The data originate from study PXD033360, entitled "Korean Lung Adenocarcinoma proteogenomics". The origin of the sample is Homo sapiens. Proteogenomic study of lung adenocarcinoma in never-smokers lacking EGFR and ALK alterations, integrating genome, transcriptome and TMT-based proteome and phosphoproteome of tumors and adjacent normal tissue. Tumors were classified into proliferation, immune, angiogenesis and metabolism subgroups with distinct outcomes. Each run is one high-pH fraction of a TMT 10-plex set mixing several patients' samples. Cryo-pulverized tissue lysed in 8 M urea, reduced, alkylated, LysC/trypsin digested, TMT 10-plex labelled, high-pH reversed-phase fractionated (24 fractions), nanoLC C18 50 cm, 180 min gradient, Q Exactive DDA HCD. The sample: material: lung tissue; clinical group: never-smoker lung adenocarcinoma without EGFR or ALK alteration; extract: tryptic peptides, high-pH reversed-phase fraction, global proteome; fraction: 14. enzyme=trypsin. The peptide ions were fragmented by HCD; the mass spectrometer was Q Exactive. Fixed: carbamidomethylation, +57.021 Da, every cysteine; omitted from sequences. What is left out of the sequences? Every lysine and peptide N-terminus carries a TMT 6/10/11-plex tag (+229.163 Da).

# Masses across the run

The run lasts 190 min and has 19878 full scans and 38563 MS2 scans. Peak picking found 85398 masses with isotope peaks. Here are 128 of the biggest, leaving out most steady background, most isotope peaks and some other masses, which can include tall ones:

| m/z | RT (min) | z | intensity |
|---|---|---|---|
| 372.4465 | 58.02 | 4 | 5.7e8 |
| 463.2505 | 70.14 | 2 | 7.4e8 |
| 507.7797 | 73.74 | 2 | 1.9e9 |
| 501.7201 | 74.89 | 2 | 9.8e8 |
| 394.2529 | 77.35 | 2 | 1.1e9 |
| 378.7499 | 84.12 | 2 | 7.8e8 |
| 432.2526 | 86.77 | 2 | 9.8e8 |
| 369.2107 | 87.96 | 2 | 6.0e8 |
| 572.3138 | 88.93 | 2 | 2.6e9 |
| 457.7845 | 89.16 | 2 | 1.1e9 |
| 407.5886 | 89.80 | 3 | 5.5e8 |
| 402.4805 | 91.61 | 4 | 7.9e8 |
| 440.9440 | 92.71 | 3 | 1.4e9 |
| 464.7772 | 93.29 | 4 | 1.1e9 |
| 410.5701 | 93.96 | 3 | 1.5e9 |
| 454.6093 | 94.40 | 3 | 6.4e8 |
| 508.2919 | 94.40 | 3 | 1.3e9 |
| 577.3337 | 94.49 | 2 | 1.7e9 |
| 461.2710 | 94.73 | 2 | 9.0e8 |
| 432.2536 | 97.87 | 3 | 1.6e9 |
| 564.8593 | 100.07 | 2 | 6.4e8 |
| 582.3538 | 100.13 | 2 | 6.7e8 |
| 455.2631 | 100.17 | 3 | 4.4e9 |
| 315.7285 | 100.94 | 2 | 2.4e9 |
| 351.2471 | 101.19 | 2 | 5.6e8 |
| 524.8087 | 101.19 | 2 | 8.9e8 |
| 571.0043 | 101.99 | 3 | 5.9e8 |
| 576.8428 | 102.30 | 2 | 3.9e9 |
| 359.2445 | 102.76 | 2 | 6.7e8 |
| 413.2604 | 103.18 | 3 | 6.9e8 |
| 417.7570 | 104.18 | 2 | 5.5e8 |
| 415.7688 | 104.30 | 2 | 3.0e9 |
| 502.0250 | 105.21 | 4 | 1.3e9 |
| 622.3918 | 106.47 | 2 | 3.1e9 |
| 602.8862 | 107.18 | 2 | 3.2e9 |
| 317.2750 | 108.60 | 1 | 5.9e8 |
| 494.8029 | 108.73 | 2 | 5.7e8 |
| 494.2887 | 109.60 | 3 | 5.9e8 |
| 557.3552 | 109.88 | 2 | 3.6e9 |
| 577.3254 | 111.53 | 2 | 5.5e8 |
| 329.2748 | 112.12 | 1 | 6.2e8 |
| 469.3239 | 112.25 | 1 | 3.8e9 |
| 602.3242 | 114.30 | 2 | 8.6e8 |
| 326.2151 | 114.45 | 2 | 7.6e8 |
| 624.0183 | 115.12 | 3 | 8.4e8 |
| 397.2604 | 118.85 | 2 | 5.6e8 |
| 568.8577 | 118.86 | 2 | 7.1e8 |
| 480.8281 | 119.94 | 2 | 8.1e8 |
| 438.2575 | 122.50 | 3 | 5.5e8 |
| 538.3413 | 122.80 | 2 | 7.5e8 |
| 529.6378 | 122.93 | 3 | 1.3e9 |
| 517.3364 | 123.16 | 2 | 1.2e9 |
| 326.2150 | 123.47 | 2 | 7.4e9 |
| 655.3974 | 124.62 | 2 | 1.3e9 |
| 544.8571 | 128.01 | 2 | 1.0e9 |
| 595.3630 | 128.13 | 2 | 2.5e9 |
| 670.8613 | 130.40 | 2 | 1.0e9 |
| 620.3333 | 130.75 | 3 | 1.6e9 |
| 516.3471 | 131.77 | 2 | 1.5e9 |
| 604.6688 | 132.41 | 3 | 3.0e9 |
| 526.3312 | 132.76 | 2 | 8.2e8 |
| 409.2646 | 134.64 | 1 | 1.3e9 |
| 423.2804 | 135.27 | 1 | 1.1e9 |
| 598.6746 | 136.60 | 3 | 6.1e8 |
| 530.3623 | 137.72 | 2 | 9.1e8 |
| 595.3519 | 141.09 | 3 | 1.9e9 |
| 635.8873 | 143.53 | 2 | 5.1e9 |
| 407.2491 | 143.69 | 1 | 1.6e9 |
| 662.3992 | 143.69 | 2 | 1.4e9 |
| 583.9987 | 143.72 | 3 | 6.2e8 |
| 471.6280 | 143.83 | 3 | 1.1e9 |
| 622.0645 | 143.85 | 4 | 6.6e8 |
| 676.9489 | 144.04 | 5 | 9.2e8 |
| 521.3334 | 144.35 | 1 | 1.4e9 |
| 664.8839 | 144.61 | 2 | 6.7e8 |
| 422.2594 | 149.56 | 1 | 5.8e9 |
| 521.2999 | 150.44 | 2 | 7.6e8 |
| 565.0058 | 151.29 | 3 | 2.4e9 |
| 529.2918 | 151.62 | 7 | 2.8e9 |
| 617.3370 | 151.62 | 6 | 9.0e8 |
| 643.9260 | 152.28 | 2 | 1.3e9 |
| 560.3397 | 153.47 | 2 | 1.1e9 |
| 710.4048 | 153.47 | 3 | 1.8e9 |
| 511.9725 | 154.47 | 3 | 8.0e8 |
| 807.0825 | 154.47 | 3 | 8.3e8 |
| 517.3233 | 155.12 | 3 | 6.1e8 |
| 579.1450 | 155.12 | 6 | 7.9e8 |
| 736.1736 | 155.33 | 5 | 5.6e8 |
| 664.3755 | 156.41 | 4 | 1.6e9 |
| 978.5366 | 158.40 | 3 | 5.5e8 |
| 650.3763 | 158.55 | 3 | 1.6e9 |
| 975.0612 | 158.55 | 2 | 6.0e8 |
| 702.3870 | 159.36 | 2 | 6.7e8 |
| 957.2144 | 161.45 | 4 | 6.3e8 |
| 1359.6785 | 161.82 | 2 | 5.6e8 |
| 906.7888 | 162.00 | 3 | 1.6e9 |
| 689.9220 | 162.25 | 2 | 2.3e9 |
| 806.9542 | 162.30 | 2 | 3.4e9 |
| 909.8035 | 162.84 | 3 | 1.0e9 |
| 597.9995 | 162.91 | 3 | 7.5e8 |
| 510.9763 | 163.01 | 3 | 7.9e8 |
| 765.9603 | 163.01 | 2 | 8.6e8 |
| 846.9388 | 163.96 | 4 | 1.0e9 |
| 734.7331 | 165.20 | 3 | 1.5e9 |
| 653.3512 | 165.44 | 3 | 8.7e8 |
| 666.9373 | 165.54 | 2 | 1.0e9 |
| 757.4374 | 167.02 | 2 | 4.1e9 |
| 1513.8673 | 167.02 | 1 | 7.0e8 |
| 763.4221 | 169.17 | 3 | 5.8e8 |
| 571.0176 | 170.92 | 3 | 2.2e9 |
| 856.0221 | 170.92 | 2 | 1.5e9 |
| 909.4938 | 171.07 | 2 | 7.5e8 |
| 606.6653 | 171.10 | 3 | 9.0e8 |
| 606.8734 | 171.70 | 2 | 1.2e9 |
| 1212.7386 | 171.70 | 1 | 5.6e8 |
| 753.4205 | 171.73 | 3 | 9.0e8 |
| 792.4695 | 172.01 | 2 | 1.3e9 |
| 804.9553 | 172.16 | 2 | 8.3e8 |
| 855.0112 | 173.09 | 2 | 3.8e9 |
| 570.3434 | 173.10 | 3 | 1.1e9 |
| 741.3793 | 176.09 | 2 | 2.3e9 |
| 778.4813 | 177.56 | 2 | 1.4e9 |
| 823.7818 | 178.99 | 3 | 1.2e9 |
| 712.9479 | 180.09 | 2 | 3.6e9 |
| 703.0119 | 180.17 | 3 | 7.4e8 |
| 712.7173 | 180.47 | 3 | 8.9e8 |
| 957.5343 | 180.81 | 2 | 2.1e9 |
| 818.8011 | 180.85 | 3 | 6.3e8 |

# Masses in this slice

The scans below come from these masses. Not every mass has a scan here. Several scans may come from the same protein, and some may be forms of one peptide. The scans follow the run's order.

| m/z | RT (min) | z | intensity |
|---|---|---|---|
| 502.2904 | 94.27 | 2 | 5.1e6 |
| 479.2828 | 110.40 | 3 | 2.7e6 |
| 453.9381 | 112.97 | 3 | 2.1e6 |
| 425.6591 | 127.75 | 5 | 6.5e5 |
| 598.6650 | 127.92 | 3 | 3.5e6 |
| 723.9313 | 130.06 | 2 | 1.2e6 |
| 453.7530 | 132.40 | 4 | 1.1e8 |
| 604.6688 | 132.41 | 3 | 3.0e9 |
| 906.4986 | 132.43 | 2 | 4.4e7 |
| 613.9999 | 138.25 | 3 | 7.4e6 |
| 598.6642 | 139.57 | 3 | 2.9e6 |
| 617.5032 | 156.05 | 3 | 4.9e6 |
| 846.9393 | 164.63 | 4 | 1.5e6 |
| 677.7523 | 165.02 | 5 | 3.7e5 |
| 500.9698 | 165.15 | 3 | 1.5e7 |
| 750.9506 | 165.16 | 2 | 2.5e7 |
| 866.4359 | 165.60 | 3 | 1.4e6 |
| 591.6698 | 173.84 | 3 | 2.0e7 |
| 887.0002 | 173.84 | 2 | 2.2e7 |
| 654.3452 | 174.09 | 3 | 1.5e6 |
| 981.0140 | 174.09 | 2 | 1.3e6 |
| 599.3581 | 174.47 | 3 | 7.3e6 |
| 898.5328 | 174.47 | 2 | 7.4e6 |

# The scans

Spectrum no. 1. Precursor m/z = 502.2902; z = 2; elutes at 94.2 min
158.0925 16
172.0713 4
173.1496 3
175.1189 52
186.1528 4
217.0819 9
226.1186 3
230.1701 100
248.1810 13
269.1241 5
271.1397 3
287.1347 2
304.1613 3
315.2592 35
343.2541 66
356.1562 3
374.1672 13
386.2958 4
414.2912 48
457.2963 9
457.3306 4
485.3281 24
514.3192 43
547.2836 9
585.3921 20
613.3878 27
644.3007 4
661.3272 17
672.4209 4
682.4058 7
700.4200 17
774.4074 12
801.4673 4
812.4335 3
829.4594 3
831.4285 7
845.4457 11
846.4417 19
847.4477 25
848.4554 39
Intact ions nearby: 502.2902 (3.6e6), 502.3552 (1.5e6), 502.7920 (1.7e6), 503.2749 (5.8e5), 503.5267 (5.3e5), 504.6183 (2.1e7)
Fragment matches: y1 +R (175.1189), y2 +E (304.1613), y5 +GVS (547.2836), y6 +N (661.3272), b1 +L (343.2541), b2 +N (457.2963), b3 +G (514.3192), b4 +V (613.3878), b5 +S (700.4200), b6 +E (829.4594), y1-NH3 (158.0925), y2-NH3 (287.1347), y3-NH3 (374.1672), y6-NH3 (644.3007), b5-H2O (682.4058), b6-NH3 (812.4335), a1 (315.2592), a4 (585.3921), a5 (672.4209), a6 (801.4673), NG internal (172.0713), SE internal (217.0819), NGV internal (271.1397), tag ion (230.1701)
Candidate peptides: {"LNGVSER": "99%"}
Protein: Secreted frizzled-related protein 2 (SFRP2, Q96HF1)

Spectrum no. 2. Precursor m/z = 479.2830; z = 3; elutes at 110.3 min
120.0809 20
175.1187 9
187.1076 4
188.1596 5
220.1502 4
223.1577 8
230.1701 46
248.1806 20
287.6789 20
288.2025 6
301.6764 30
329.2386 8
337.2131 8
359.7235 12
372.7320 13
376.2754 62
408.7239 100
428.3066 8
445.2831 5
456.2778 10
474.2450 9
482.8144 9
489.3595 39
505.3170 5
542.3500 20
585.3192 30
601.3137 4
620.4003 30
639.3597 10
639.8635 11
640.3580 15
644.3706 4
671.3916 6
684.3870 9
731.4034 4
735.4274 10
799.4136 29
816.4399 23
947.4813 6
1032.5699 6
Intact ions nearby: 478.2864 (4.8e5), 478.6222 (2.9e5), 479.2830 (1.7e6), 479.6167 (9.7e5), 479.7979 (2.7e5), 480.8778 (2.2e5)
Fragment matches: y1 +K (376.2754), y2 +L (489.3595), y3 +M (620.4003), y4 +D (735.4274), b3++ +RSE (301.6764), b5 +VD (816.4399), b5++ (408.7239), b6 +M (947.4813), b6++ (474.2450), b2-NH3 (456.2778), b3-NH3 (585.3192), b4-NH3 (684.3870), b5-NH3 (799.4136), tag ion (230.1701)
Candidate peptides: {"RSEVDMLK": "99%"}
Protein: Annexin A2 (ANXA2, P07355) (or a close relative)

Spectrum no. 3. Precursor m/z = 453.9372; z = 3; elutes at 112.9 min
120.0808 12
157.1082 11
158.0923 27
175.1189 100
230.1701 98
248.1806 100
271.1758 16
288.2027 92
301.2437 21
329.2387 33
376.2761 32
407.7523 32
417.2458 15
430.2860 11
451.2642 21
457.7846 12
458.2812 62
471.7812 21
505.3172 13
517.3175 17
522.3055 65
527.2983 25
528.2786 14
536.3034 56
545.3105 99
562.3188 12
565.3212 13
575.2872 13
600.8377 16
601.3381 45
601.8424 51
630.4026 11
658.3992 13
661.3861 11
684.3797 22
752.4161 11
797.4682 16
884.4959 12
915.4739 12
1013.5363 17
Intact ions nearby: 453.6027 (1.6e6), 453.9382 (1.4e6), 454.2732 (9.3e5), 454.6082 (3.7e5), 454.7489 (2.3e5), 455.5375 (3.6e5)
Fragment matches: y1 +R (175.1189), y2 +L (288.2027), y3 +E (417.2458), y7++ (451.2642), b1 +V (329.2387), b2 +E (458.2812), b3 +S (545.3105), b4 +L (658.3992), b5++ +R (407.7523), b6++ +Q (471.7812), b7++ +E (536.3034), y1-H2O (157.1082), y1-NH3 (158.0923), y2-NH3 (271.1758), y4-NH3 (528.2786), y5-NH3 (684.3797), y7-NH3 (884.4959), y8-NH3 (1013.5363), b3-H2O (527.2983), b5-NH3 (797.4682), a1 (301.2437), a2 (430.2860), a3 (517.3175), a4 (630.4026), tag ion (230.1701)
Candidate peptides: {"VESLRQELR as its M+1 isotope": "99%"}
Protein: Serine/threonine-protein kinase MRCK alpha (CDC42BPA, Q5VT25)

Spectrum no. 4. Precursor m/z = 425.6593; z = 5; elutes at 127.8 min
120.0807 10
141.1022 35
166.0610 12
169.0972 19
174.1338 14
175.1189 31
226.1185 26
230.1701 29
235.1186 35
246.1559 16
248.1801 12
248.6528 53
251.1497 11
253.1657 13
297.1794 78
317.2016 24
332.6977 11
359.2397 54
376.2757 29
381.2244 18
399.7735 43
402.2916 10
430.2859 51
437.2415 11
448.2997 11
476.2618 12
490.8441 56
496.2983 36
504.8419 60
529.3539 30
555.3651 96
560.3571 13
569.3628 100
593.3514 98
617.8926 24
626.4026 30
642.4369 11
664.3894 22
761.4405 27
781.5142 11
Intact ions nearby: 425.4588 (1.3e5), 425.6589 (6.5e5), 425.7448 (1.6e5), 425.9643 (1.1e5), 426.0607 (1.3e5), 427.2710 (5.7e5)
Fragment matches: y1 +R (175.1189), y2 +A (246.1559), y3 +L (359.2397), y4 +H (496.2983), y4++ (248.6528), y5 +P (593.3514), y5++ (297.1794), y6 +A (664.3894), y6++ (332.6977), y7 +P (761.4405), y7++ (381.2244), b1 +S (317.2016), b2 +I (430.2859), b3 +V (529.3539), b4 +I (642.4369), b5++ +R (399.7735), b6++ +P (448.2997), b7++ +L (504.8419), b8++ +E (569.3628), b9++ +P (617.8926), b5-NH3 (781.5142), b8-H2O++ (560.3571), a2 (402.2916), PA-CO internal (141.1022), PA internal (169.0972), PQ internal (226.1185), PH internal (235.1186), HL internal (251.1497), PLEP internal (437.2415), tag ion (230.1701)
Candidate peptides: {"SIVIRPLEPQPAPHLAR as its M+1 isotope": "99%"}
Protein: 116 kDa U5 small nuclear ribonucleoprotein component (EFTUD2, Q15029)

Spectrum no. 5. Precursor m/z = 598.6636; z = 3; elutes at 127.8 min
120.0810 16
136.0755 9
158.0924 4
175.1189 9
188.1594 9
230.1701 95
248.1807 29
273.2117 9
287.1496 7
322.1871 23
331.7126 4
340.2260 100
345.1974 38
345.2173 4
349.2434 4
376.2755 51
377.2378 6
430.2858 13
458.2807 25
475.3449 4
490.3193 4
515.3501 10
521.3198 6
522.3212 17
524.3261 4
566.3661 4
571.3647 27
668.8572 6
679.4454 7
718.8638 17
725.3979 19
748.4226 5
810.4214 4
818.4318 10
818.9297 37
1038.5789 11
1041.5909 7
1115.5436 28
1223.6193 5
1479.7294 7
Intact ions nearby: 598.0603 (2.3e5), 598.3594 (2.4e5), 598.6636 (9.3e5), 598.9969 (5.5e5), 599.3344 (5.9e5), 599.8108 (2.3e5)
Fragment matches: y1 +K (376.2755), y3 +FR (679.4454), y3++ (340.2260), y9 (1223.6193), y10++ +I (668.8572), y11++ +I (725.3979), b1 +D (345.1974), b2 +I (458.2807), b3 +I (571.3647), b9 (1115.5436), y2-NH3 (515.3501), y3-NH3++ (331.7126), a2 (430.2858), imm F (120.0810), tag ion (230.1701)
Candidate peptides: {"DIISD[Dehydrated]TSGDFRK": "10%", "DIISDTSGD[Dehydrated]FRK": "10%", "DIIS[Dehydrated]DTSGDFRK": "5%", "DIISDTS[Dehydrated]GDFRK": "5%"}
The site of the modification is ambiguous.
Protein: Annexin A2 (ANXA2, P07355) (or a close relative), if the peptide is right

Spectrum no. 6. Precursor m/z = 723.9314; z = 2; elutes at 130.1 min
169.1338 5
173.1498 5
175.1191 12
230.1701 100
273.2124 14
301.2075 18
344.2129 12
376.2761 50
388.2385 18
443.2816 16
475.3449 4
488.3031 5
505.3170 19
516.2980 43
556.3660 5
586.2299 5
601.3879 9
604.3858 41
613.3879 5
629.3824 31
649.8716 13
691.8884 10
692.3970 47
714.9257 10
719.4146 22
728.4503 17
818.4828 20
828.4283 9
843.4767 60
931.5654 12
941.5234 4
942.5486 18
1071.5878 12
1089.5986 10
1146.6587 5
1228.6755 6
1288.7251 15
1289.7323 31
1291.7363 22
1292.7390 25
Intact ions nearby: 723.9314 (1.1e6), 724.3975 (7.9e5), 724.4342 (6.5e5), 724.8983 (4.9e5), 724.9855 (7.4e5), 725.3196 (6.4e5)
Fragment matches: y1 +K (376.2761), y2 +E (505.3170), y3 +V (604.3858), y4 +D (719.4146), y5 +V (818.4828), y6 +L (931.5654), y8 +SQ (1146.6587), b1 +A (301.2075), b2 +S (388.2385), b3 +Q (516.2980), b4 +L (629.3824), b5 +V (728.4503), b6 +D (843.4767), b7 +V (942.5486), b8 +E (1071.5878), a1 (273.2124), a3 (488.3031), a4 (601.3879), prec-H2O++ (714.9257), tag ion (230.1701)
Candidate peptides: {"ASQLVDVEK": "99%"}
Protein: DNA excision repair protein ERCC-6 (ERCC6, Q03468)

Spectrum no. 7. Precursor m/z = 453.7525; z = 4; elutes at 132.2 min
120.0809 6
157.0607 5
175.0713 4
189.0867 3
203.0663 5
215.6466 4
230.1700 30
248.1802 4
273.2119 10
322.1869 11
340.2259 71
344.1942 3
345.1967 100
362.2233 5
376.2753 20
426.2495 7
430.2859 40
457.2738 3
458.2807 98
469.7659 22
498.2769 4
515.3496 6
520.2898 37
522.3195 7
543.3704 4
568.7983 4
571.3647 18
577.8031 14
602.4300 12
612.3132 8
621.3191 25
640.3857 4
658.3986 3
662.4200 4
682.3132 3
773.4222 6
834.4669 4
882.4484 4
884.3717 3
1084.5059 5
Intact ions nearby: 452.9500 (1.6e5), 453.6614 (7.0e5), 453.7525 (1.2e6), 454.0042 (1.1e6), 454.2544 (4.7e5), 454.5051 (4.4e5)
Fragment matches: y1 +K (376.2753), y3++ +FR (340.2259), y5++ +GD (426.2495), y6++ +S (469.7659), y7++ +T (520.2898), y8++ +D (577.8031), y9++ +S (621.3191), b1 +D (345.1967), b2 +I (458.2807), b3 +I (571.3647), b4 +S (658.3986), b5 +D (773.4222), y2-NH3 (515.3496), y3-NH3 (662.4200), y5-NH3 (834.4669), y8-H2O++ (568.7983), y9-H2O++ (612.3132), b4-H2O (640.3857), a2 (430.2859), a3 (543.3704), SD-CO internal (175.0713), TS internal (189.0867), SD internal (203.0663), imm F (120.0809), tag ion (230.1700)
Candidate peptides: {"DIISDTSGDFRK": "99%"}
Protein: Annexin A2 (ANXA2, P07355) (or a close relative)

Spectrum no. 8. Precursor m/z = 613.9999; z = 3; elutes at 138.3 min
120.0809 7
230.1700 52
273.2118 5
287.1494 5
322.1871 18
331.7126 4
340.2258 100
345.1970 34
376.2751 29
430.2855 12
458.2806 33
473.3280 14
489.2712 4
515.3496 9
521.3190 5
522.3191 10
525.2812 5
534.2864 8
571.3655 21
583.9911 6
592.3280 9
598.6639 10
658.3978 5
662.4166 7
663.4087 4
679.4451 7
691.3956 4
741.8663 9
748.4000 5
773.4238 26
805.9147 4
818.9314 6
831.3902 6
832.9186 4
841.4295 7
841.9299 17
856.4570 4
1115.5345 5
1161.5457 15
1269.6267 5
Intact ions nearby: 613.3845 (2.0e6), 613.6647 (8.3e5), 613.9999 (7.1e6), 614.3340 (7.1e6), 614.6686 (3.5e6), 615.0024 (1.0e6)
Compared with scan 7, the neutral mass is about 28.00 Da heavier. Recurring here: scan 7's b1, b2, b3, b4, b5, y1 and y3++. Shifted by that mass, divided by the ion's charge: scan 7's y7++ to 534.2864.
Fragment matches: y1 +K (376.2751), y3 +FR (679.4451), y3++ (340.2258), y7++ (534.2864), y9 +SD (1269.6267), y11++ +II (748.4000), b1 +D (345.1970), b2 +I (458.2806), b3 +I (571.3655), b4 +S (658.3978), b5 +D (773.4238), b9 (1161.5457), y2-NH3 (515.3496), y3-NH3 (662.4166), y3-NH3++ (331.7126), y7-H2O++ (525.2812), b6-H2O (856.4570), a2 (430.2855), imm F (120.0809), tag ion (230.1700)
Candidate peptides: {"DIISDTS[Formyl]GDFRK": "75%", "DIISDT[Formyl]SGDFRK": "10%"}
The site of the modification is ambiguous.
Protein: Annexin A2 (ANXA2, P07355) (or a close relative)

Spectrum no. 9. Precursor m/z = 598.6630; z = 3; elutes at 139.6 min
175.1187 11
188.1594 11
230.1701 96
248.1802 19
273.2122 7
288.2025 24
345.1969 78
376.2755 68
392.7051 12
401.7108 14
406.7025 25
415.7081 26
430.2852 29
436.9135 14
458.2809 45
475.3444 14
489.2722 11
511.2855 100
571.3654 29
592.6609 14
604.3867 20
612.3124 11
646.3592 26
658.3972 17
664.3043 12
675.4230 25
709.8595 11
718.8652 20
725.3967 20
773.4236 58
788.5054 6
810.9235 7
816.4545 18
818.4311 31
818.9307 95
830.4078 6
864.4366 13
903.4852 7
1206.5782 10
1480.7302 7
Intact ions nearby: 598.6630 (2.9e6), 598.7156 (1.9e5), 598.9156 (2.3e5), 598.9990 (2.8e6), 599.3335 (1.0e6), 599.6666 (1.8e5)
Compared with scan 7, this peptide measures about 18.01 Da lighter. Recurring here: scan 7's b1, b2, b3, b4, b5 and y1. Moved by the same mass, divided by the ion's charge: scan 7's y7++ to 511.2855, y9++ to 612.3124.
Fragment matches: y1 +K (376.2755), y7++ (511.2855), y9++ +SD (612.3124), y11++ +II (725.3967), b1 +D (345.1969), b2 +I (458.2809), b3 +I (571.3654), b4 +S (658.3972), b5 +D (773.4236), b11++ (709.8595), y5-NH3 (816.4545), y6-NH3 (903.4852), a2 (430.2852), prec-H2O+++ (592.6609), tag ion (230.1701)
Candidate peptides: {"DIISDTSGD[Dehydrated]FRK": "70%", "DIISDTS[Dehydrated]GDFRK": "15%"}
The site of the modification is ambiguous.
Protein: Annexin A2 (ANXA2, P07355) (or a close relative)

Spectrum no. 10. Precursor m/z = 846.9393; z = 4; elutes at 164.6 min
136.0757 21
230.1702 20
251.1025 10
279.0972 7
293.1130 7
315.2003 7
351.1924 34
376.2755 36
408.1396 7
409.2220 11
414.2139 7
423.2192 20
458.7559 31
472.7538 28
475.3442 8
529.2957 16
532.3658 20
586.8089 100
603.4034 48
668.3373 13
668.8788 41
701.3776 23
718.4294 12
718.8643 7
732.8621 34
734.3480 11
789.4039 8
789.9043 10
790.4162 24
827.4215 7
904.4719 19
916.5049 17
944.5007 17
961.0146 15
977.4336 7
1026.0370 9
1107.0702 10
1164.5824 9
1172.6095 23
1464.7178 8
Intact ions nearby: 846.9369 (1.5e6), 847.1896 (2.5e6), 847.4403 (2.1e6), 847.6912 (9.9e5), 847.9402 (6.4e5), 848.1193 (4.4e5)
Fragment matches: y1 +K (376.2755), y2 +V (475.3442), y3 +G (532.3658), y4 +A (603.4034), y5 +D (718.4294), y10++ (668.8788), y12++ +QD (790.4162), y14++ +ID (904.4719), y15++ +L (961.0146), y17++ +YE (1107.0702), y18++ +D (1164.5824), b4 (701.3776), b4++ (351.1924), b6++ +GS (423.2192), b7 +V (944.5007), b7++ (472.7538), b8++ +I (529.2957), b9 +D (1172.6095), b9++ (586.8089), b10++ +Y (668.3373), b11 +E (1464.7178), b11++ (732.8621), b12++ +L (789.4039), b6-H2O (827.4215), b6-H2O++ (414.2139), a7 (916.5049), DY-CO internal (251.1025), DY internal (279.0972), YE internal (293.1130), DYE internal (408.1396), imm Y (136.0757), tag ion (230.1702), b12++ iso1 (789.9043)
Candidate peptides: {"RAEDGSVIDYELIDQDARDLYDAGVK": "99%"}
Protein: Annexin A2 (ANXA2, P07355)

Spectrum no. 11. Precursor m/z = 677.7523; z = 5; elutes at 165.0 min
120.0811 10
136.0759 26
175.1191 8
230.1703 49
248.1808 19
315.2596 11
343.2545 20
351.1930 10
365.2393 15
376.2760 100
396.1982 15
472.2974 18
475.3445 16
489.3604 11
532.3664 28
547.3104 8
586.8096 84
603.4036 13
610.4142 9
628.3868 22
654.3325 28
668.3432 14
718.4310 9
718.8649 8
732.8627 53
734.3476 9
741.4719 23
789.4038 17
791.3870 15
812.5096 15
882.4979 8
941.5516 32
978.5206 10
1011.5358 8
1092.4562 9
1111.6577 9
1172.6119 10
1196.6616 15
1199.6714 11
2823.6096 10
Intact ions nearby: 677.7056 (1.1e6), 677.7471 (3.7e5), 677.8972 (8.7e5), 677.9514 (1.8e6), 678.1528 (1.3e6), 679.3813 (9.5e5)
The same neutral mass as scan 10, at another charge and at about the same time. Shared peaks include that scan's b10++, b11++, b12++, y1, y2, y3, y4 and y5.
Fragment matches: y1 +K (376.2760), y2 +V (475.3445), y3 +G (532.3664), y4 +A (603.4036), y5 +D (718.4310), b4++ (351.1930), b9 (1172.6119), b9++ (586.8096), b10++ +Y (668.3432), b11++ +E (732.8627), b12++ +L (789.4038), imm Y (136.0759), tag ion (230.1703)
Candidate peptides: {"RAEDGSVIDYELIDQDARDLYDAGVK": "90%"}
Protein: Annexin A2 (ANXA2, P07355)

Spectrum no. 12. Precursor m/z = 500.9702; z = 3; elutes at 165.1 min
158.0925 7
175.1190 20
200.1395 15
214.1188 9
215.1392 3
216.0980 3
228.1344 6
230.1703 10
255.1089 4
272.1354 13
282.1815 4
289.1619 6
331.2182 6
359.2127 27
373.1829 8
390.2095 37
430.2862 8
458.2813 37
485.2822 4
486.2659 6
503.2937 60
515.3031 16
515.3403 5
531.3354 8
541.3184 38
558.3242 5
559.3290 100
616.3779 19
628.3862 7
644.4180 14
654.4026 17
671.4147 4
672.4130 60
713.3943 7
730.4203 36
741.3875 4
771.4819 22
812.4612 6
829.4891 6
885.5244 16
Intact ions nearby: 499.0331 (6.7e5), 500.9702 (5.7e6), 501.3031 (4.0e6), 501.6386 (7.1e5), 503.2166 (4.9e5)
Fragment matches: y1 +R (175.1190), y2 +N (289.1619), y3 +T (390.2095), y4 +L (503.2937), y5 +I (616.3779), y6 +N (730.4203), y7 +V (829.4891), b1 +E (359.2127), b2 +V (458.2813), b3 +T (559.3290), b4 +I (672.4130), b5 +V (771.4819), b6 +N (885.5244), y1-NH3 (158.0925), y2-NH3 (272.1354), y3-NH3 (373.1829), y4-H2O (485.2822), y4-NH3 (486.2659), y6-NH3 (713.3943), y7-NH3 (812.4612), b3-H2O (541.3184), b4-H2O (654.4026), a1 (331.2182), a2 (430.2862), a3 (531.3354), a4 (644.4180), NI-CO internal (200.1395), VN internal (214.1188), TI internal (215.1392), TN internal (216.0980), NI internal (228.1344), tag ion (230.1703)
Candidate peptides: {"EVTIVNILTNR": "99%"}
Protein: Annexin A2 (ANXA2, P07355)

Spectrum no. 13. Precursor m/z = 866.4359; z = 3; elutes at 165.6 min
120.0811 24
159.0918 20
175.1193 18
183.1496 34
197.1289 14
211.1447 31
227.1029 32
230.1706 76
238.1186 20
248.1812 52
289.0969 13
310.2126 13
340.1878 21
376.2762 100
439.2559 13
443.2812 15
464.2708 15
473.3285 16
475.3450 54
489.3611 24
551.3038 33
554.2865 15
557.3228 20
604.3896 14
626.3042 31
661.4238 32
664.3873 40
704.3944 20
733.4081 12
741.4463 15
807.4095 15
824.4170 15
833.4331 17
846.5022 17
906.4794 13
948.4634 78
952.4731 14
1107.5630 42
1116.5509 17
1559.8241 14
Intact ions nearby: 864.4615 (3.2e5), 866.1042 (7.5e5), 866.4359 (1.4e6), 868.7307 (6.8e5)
Fragment matches: y1 +K (376.2762), y2 +V (475.3450), y3 +W (661.4238), y5 +NA (846.5022), y13++ (824.4170), b2 +NV (443.2812), b3 +N (557.3228), b4 +F (704.3944), b5 +E (833.4331), b6 +D (948.4634), b8 +PA (1116.5509), imm F (120.0811), imm W (159.0918), tag ion (230.1706)
Candidate peptides: {"NVNFEDPASACDSINAWVK as its M+2 isotope": "99%"}
Protein: Glia-derived nexin (SERPINE2, P07093)

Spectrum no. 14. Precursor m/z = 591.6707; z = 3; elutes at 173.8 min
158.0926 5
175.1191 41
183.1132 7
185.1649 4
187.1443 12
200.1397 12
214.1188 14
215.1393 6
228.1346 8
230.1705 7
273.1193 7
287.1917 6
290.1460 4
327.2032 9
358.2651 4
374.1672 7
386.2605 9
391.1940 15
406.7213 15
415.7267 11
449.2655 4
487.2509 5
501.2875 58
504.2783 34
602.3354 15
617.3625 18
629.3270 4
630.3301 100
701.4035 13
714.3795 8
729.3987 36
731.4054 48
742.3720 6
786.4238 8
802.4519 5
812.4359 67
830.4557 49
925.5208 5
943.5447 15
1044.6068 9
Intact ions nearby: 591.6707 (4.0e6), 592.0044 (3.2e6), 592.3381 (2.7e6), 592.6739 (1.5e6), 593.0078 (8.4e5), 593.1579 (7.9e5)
Fragment matches: y1 +R (175.1191), y2 +N[Deamidated] (290.1460), y3 +T (391.1940), y4 +L (504.2783), y5 +I (617.3625), y6 +N (731.4054), y9 +TIV (1044.6068), b1 +G (287.1917), b2 +V (386.2605), b3 +D (501.2875), b4 +E (630.3301), b5 +V (729.3987), y1-NH3 (158.0926), y2-NH3 (273.1193), y3-NH3 (374.1672), y4-NH3 (487.2509), y6-NH3 (714.3795), b6-H2O (812.4359), b7-H2O (925.5208), a2 (358.2651), a4 (602.3354), a5 (701.4035), TI-CO internal (187.1443), NI-CO internal (200.1397), VN internal (214.1188), TI internal (215.1393), NI internal (228.1346), IVN internal (327.2032), tag ion (230.1705)
Candidate peptides: {"GVDEVTIVNILTN[Deamidated]R": "99%"}
Protein: Annexin A2 (ANXA2, P07355)

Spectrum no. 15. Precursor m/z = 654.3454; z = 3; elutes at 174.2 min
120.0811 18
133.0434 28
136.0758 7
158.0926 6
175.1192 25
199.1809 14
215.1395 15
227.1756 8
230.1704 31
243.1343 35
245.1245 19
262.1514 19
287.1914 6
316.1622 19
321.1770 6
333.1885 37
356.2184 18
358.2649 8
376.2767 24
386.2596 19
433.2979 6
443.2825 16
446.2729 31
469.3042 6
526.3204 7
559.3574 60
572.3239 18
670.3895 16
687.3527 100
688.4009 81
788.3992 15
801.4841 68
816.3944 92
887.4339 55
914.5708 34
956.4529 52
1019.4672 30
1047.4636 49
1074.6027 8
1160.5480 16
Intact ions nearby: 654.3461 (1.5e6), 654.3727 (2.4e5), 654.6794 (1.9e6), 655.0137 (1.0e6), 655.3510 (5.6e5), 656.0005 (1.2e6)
Fragment matches: y1 +R (175.1192), y2 +S (262.1514), y3 +A (333.1885), y4 +L (446.2729), y5 +I (559.3574), y6 +E (688.4009), y7 +I (801.4841), y8 +L (914.5708), y9 +C (1074.6027), b1 +G (287.1914), b2 +V (386.2596), b3 +G (443.2825), b4 +T[Formyl] (572.3239), b5 +D (687.3527), b6 +E (816.3944), b7 +A (887.4339), b8 +C (1047.4636), b9 +L (1160.5480), y1-NH3 (158.0926), y2-NH3 (245.1245), y3-NH3 (316.1622), y6-H2O (670.3895), a2 (358.2649), a6 (788.3992), a8 (1019.4672), LI-CO internal (199.1809), IE-CO internal (215.1395), LI internal (227.1756), IE internal (243.1343), LIE internal (356.2184), LIEI internal (469.3042), imm C(cam) (133.0434), tag ion (230.1704)
Candidate peptides: {"GVGT[Formyl]DEACLIEILASR": "90%"}
Protein: Annexin A11 (ANXA11, P50995)

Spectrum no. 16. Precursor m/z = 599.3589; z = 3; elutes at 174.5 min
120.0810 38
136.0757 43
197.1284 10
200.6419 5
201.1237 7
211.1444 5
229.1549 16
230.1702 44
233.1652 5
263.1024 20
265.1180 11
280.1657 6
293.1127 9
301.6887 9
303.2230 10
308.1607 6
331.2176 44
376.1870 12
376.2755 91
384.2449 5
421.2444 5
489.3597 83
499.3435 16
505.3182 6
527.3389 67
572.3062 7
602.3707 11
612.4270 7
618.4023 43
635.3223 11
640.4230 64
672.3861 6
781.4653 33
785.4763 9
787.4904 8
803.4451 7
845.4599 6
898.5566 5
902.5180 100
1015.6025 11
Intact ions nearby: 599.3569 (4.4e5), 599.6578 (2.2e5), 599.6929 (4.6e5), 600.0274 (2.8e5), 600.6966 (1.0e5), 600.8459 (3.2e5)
Fragment matches: y1 +K (376.2755), y2 +I (489.3597), y3 +E (618.4023), y4 +Y (781.4653), b1 +T (331.2176), b3 +PV (527.3389), b4 +L (640.4230), b5 +F (787.4904), b6 +D (902.5180), b7 +I (1015.6025), a1 (303.2230), a3 (499.3435), a4 (612.4270), PV internal (197.1284), FD internal (263.1024), YE-CO internal (265.1180), YE internal (293.1127), LFD internal (376.1870), PVLFD internal (572.3062), imm F (120.0810), imm Y (136.0757), tag ion (230.1702)
Candidate peptides: {"TPVLFDIYEIK": "99%"}
Protein: Annexin A11 (ANXA11, P50995)

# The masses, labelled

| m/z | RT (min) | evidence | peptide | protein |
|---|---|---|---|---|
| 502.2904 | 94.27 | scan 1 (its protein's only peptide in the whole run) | LNGVSER | SFRP2 (rests on one peptide) |
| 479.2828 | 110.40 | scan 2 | RSEVDMLK | ANXA2 (or a close relative) |
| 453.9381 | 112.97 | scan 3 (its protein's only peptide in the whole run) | VESLRQELR as its M+1 isotope | CDC42BPA (rests on one peptide) |
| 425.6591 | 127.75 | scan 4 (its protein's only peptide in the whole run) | SIVIRPLEPQPAPHLAR as its M+1 isotope | EFTUD2 (rests on one peptide) |
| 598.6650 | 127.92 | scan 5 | DIISD[Dehydrated]TSGDFRK (only a guess) | ANXA2 (or a close relative), if the peptide is right |
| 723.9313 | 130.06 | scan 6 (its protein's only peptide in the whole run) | ASQLVDVEK | ERCC6 (rests on one peptide) |
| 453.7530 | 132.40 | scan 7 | DIISDTSGDFRK | ANXA2 (or a close relative) |
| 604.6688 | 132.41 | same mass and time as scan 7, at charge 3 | DIISDTSGDFRK | ANXA2 (or a close relative) |
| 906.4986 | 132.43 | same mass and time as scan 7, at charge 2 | DIISDTSGDFRK | ANXA2 (or a close relative) |
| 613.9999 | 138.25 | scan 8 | DIISDTS[Formyl]GDFRK (site uncertain) | ANXA2 (or a close relative) |
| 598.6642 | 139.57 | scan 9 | DIISDTSGD[Dehydrated]FRK (site uncertain) | ANXA2 (or a close relative) |
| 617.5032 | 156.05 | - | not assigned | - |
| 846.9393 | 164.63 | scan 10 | RAEDGSVIDYELIDQDARDLYDAGVK | ANXA2 |
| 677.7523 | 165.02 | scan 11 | RAEDGSVIDYELIDQDARDLYDAGVK | ANXA2 |
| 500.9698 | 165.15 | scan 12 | EVTIVNILTNR | ANXA2 |
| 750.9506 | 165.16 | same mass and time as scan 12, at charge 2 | EVTIVNILTNR | ANXA2 |
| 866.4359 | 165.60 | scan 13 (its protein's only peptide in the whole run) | NVNFEDPASACDSINAWVK as its M+2 isotope | SERPINE2 (rests on one peptide) |
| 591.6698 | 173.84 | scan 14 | GVDEVTIVNILTN[Deamidated]R | ANXA2 |
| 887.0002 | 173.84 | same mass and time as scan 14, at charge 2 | GVDEVTIVNILTN[Deamidated]R | ANXA2 |
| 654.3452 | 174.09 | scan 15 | GVGT[Formyl]DEACLIEILASR | ANXA11 |
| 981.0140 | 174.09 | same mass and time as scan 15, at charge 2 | GVGT[Formyl]DEACLIEILASR | ANXA11 |
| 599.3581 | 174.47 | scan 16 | TPVLFDIYEIK | ANXA11 |
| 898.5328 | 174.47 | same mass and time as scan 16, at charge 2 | TPVLFDIYEIK | ANXA11 |

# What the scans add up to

- Scans 2, 7, 8, 9, 10, 11, 12 and 14: 5 peptides of Annexin A2 (ANXA2, P07355). These scans cover residues 50-63, 158-169, 179-204 and 295-302 of its 339 residues. 2 of the peptides could also come from a close relative. Scan 5 may belong here too.
- Scans 15 and 16: 2 peptides of Annexin A11 (ANXA11, P50995). These scans cover residues 272-282 and 287-302 of its 505 residues.